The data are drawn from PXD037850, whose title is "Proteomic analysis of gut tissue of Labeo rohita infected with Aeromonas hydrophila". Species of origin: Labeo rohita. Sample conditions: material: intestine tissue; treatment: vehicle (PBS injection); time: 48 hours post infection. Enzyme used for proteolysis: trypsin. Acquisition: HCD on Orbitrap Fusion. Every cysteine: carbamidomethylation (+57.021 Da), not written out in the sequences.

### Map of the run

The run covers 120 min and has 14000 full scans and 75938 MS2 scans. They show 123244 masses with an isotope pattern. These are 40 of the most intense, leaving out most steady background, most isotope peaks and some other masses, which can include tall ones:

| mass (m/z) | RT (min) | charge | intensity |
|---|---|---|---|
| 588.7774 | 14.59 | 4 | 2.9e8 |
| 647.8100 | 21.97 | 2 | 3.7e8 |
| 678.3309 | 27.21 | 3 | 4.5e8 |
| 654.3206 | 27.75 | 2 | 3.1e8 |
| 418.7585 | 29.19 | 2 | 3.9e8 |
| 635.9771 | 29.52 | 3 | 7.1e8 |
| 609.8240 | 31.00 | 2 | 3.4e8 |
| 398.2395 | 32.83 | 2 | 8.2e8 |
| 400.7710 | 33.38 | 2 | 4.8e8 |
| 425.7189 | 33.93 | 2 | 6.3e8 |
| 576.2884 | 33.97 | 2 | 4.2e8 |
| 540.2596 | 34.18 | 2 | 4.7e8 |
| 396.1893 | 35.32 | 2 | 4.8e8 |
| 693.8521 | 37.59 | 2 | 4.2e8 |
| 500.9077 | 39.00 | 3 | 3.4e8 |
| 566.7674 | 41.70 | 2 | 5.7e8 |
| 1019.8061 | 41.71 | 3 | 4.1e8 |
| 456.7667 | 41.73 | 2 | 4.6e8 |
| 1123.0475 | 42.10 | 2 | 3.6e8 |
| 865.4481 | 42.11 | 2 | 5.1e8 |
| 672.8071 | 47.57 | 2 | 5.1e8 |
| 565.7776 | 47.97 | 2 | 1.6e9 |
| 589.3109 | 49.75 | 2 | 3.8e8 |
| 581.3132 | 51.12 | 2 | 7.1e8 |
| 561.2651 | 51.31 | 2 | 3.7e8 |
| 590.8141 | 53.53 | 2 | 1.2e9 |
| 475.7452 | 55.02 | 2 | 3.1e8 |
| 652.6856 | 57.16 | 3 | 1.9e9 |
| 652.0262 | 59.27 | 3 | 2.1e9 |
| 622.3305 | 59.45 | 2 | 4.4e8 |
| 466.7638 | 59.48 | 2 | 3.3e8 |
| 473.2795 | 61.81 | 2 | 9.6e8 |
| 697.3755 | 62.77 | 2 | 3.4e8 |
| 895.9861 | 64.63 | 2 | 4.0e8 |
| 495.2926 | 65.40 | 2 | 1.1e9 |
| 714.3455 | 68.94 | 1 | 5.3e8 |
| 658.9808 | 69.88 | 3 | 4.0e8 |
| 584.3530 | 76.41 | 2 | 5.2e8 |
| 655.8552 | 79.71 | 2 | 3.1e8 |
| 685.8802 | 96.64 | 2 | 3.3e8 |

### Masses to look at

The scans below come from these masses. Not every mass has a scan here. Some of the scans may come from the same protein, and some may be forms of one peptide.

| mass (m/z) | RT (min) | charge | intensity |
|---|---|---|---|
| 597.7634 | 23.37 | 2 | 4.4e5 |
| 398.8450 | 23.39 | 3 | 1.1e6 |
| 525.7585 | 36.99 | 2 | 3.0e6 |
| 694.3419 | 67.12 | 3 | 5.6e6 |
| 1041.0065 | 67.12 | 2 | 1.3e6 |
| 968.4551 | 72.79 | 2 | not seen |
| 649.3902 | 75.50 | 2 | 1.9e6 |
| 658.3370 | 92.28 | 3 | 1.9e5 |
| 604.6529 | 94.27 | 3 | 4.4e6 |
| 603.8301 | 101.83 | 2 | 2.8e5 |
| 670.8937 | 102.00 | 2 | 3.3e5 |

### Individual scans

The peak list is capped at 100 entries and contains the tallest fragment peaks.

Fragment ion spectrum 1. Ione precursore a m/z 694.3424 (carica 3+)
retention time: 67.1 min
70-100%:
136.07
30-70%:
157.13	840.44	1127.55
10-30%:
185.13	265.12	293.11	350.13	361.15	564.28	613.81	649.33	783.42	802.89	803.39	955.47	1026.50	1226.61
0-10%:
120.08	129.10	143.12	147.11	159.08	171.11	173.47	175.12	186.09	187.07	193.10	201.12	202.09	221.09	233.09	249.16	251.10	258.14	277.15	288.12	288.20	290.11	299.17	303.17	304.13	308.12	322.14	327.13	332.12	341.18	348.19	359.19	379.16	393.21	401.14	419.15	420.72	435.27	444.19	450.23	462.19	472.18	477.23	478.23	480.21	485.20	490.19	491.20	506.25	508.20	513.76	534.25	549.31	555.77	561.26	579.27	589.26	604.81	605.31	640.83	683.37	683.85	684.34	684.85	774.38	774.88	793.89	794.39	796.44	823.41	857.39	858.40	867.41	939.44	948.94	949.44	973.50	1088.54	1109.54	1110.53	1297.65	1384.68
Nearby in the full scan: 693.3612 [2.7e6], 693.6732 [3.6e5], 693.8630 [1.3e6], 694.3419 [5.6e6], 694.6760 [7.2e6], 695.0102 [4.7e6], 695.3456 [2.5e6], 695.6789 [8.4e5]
Fragment annotation:
ion	m/z
y1 +R	175.12
y2 +L	288.20
y3 +F	435.27
y4 +N	549.31
y6 +PH	783.42
y7 +G	840.44
y7++	420.72
y8 +D	955.47
y9 +A	1026.50
y9++	513.76
y10 +T	1127.55
y10++	564.28
y11 +V	1226.61
y11++	613.81
y12 +A	1297.65
y12++	649.33
y13 +S	1384.68
y14++ +Y	774.38
y15++ +G	802.89
y16++ +E	867.41
y17++ +Y	948.94
b2 +AL	185.13
b3 +Y	348.19
b4 +E	477.23
b5 +G	534.25
y7-NH3	823.41
y10-H2O	1109.54
y10-NH3	1110.53
y10-NH3++	555.77
y11-H2O++	604.81
y15-H2O++	793.89
y16-H2O++	858.40
a2	157.13
a5	506.25
internal AV-CO	143.12
internal SA	159.08
internal AV	171.11
internal EG	187.07
internal GY-CO	193.10
internal VT	201.12
internal GY	221.09
internal YS-H2O	233.09
internal LY-CO	249.16
internal YS	251.10
internal SAV	258.14
internal YE-CO	265.12
internal LY	277.15
internal TAD	288.12
internal GYS-H2O	290.11
internal YE	293.11
internal YSA-H2O	304.13
internal GYS	308.12
internal YSA	322.14
internal YEG-H2O	332.12
internal YEG	350.13
internal SAVT	359.19
internal GYSA	379.16
F immonium	120.08
Y immonium	136.07
y11-H2O++ M+1	605.31
y14++ M+1	774.88
y15-H2O++ M+1	794.39
y15++ M+1	803.39
y17++ M+1	949.44
Candidate: ALYEGYSAVTADGPHNFLR
Certainty: 99%

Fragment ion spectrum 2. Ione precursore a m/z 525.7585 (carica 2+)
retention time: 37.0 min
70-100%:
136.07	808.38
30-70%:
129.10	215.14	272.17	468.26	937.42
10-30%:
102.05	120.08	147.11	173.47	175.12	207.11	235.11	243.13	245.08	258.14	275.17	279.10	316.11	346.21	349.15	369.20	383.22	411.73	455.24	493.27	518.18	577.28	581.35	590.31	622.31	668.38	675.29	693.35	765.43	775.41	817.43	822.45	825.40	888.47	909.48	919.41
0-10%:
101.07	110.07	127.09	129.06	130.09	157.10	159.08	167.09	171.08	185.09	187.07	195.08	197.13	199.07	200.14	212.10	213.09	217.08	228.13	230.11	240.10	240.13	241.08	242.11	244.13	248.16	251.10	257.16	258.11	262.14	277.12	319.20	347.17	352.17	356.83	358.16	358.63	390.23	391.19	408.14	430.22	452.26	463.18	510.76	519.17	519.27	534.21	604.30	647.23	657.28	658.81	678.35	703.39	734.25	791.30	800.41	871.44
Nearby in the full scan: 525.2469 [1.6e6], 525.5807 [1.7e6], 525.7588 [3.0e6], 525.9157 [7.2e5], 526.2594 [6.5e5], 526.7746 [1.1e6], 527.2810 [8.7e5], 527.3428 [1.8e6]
Fragment annotation:
ion	m/z
y1 +K	147.11
y2 +Q	275.17
y3 +A	346.21
y4 +F	493.27
y5 +E	622.31
y6 +A	693.35
y7 +D	808.38
y8 +E	937.42
b2 +LE	243.13
b3 +D	358.16
y1-H2O	129.10
y1-NH3	130.09
y2-H2O	257.16
y2-NH3	258.14
y5-H2O	604.30
y8-H2O	919.41
a2	215.14
internal EDA	316.11
internal FAQ	347.17
internal DAEF	463.18
Q immonium	101.07
E immonium	102.05
F immonium	120.08
Candidate: LEDAEFAQK
Certainty: 99%

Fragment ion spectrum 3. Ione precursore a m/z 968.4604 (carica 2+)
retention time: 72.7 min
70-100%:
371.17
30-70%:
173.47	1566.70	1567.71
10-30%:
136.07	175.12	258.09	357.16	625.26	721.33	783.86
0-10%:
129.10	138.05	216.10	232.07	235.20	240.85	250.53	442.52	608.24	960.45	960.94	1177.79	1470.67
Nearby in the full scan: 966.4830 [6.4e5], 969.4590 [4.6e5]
Fragment annotation: -
Candidate: none found

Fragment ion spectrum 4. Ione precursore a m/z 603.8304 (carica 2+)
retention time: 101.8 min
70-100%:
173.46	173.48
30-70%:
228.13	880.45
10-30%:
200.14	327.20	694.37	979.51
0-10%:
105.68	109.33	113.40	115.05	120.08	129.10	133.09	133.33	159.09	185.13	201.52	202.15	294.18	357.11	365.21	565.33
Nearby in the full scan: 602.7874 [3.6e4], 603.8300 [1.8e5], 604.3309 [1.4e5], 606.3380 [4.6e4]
Fragment annotation:
ion	m/z
y2 +FK	294.18
y3 +A	365.21
y5 +SL	565.33
y6 +E	694.37
y7 +W	880.45
y8 +V	979.51
b1 +[Carbamyl]-A	115.05
b2 +L	228.13
b3 +V	327.20
y1-H2O	129.10
a2	200.14
internal LA	185.13
F immonium	120.08
W immonium	159.09
Candidate: [Carbamyl]-ALVWESLAFK
Certainty: 85%

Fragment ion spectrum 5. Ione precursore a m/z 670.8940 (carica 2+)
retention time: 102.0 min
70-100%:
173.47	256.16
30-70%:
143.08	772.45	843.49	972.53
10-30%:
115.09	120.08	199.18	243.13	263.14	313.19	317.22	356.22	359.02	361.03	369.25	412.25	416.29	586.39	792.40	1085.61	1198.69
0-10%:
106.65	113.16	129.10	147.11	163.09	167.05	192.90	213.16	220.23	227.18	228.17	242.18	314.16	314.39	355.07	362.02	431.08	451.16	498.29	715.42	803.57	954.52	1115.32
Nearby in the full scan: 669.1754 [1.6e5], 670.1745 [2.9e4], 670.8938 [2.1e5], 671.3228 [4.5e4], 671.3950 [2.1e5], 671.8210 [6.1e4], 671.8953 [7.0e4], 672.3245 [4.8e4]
Fragment annotation:
ion	m/z
y1 +K	147.11
y3 +GL	317.22
y4 +V	416.29
y6 +GL	586.39
y8 +GE	772.45
y9 +A	843.49
y10 +E	972.53
y11 +L	1085.61
y12 +L	1198.69
b1 +[Carbamyl]-V	143.08
b2 +L	256.16
b3 +L	369.25
b4 +E	498.29
y1-H2O	129.10
y10-H2O	954.52
a1	115.09
internal LL-CO	199.18
internal LV	213.16
internal LL	227.18
internal LE	243.13
internal LLE	356.22
Candidate: [Carbamyl]-VLLEAGEGLVGLK
Certainty: 85%

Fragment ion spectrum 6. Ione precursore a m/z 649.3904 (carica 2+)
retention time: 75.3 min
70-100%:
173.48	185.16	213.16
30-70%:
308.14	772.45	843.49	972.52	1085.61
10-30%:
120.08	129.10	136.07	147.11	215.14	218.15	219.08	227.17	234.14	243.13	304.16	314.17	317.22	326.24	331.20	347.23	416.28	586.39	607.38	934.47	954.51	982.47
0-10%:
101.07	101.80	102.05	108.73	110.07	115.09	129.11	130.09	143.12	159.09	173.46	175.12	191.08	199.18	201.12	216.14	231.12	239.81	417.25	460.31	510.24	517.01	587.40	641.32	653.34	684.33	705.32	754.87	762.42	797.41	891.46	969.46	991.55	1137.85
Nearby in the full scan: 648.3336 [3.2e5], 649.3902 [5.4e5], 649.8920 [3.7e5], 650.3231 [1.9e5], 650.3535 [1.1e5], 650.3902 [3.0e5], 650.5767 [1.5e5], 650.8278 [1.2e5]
Relative to scan 5, the neutral mass is about 43.01 Da lighter. The peaks in common include scan 5's y1, y3, y4, y6, y8, y9, y10 and y11. Moved by the same mass: scan 5's b2 to 213.16, b3 to 326.24.
Fragment annotation:
ion	m/z
y1 +K	147.11
y3 +GL	317.22
y4 +V	416.28
y6 +GL	586.39
y8 +GE	772.45
y9 +A	843.49
y10 +E	972.52
y11 +L	1085.61
b2 +VL	213.16
b3 +L	326.24
y1-H2O	129.10
y1-NH3	130.09
a2	185.16
internal LL-CO	199.18
internal LE-CO	215.14
internal LL	227.17
internal LE	243.13
internal LEA	314.17
E immonium	102.05
Candidate: VLLEAGEGLVGLK
Certainty: 99%

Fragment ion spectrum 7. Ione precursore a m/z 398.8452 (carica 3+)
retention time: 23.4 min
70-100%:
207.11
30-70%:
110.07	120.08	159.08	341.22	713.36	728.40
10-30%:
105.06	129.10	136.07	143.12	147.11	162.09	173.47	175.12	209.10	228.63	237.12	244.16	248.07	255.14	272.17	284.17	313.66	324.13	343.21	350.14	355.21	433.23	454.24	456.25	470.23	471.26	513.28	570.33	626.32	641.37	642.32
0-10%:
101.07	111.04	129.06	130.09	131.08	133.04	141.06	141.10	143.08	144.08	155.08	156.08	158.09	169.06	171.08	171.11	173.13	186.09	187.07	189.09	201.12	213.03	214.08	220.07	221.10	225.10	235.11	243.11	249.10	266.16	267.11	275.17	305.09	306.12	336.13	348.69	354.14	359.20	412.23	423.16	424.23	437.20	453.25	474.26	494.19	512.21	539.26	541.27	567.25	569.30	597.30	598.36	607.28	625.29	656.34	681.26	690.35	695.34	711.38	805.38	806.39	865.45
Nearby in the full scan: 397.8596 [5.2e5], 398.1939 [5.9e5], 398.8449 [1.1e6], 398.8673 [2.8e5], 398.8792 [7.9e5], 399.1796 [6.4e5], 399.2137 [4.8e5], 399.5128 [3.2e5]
Fragment annotation:
ion	m/z
y1 +K	147.11
y2 +H	284.17
y3 +A	355.21
y4 +D	470.23
y5 +V	569.30
y6 +S	656.34
y7 +G	713.36
y8++ +C	437.20
b2 +SF	235.11
y1-H2O	129.10
y1-NH3	130.09
y2-H2O	266.16
y7-H2O	695.34
a2	207.11
internal SCG	305.09
internal DAH	324.13
H immonium	110.07
F immonium	120.08
C(cam) immonium	133.04
Candidate: SFSCGSVDAHK
Certainty: 99%
Likely co-fragmented peptide: LSEHSAVQAPR/3 at m/z 398.88, with y1 175.12, b2 201.12, y2 272.17, y3 343.21, y4 471.26, y5 570.33, b6 625.29, y6 641.37, y7 728.40

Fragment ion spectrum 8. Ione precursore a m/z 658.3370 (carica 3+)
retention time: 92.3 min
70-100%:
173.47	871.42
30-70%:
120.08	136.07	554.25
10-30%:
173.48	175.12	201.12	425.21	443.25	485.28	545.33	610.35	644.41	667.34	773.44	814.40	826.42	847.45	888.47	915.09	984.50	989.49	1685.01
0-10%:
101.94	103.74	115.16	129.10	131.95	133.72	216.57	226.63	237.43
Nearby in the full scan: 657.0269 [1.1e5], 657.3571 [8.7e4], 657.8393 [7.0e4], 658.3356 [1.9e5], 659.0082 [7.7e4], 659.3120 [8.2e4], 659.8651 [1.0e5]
Fragment annotation:
ion	m/z
y1 +R	175.12
y3 +SY	425.21
y4 +E	554.25
y5 +I	667.34
y6 +F	814.40
y7 +G	871.42
y8 +I	984.50
b6	610.35
b8 +ES	826.42
b9 +Y	989.49
F immonium	120.08
Y immonium	136.07
Candidate: DKGPIVESYIGFIESYR
Certainty: 99%

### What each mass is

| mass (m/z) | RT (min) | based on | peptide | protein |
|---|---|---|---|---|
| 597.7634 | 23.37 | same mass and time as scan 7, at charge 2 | SFSCGSVDAHK | Dipeptidyl peptidase 3 (A0A498N600) |
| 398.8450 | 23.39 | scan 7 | SFSCGSVDAHK | Dipeptidyl peptidase 3 (A0A498N600) |
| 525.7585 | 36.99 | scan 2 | LEDAEFAQK | Dipeptidyl peptidase 3 (A0A498N600) |
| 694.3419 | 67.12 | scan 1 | ALYEGYSAVTADGPHNFLR | Dipeptidyl peptidase 3 (A0A498N600) |
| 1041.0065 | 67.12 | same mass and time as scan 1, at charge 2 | ALYEGYSAVTADGPHNFLR | Dipeptidyl peptidase 3 (A0A498N600) |
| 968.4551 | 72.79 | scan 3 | unknown | - |
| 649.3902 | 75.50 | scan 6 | VLLEAGEGLVGLK | Dipeptidyl peptidase 3 (A0A498N600) |
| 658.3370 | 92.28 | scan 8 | DKGPIVESYIGFIESYR | Dipeptidyl peptidase 3 (A0A498N600) |
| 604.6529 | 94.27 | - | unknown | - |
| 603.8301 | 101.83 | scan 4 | [Carbamyl]-ALVWESLAFK | Dipeptidyl peptidase 3 (A0A498N600) |
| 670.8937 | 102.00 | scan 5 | [Carbamyl]-VLLEAGEGLVGLK | Dipeptidyl peptidase 3 (A0A498N600) |

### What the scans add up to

- Scans 1, 2, 4, 5, 6, 7 and 8: 6 peptides of Dipeptidyl peptidase 3 (ROHU_020567, A0A498N600). These scans cover residues 125-134, 178-186, 283-293, 302-318, 556-568 and 617-635 of its 705 residues.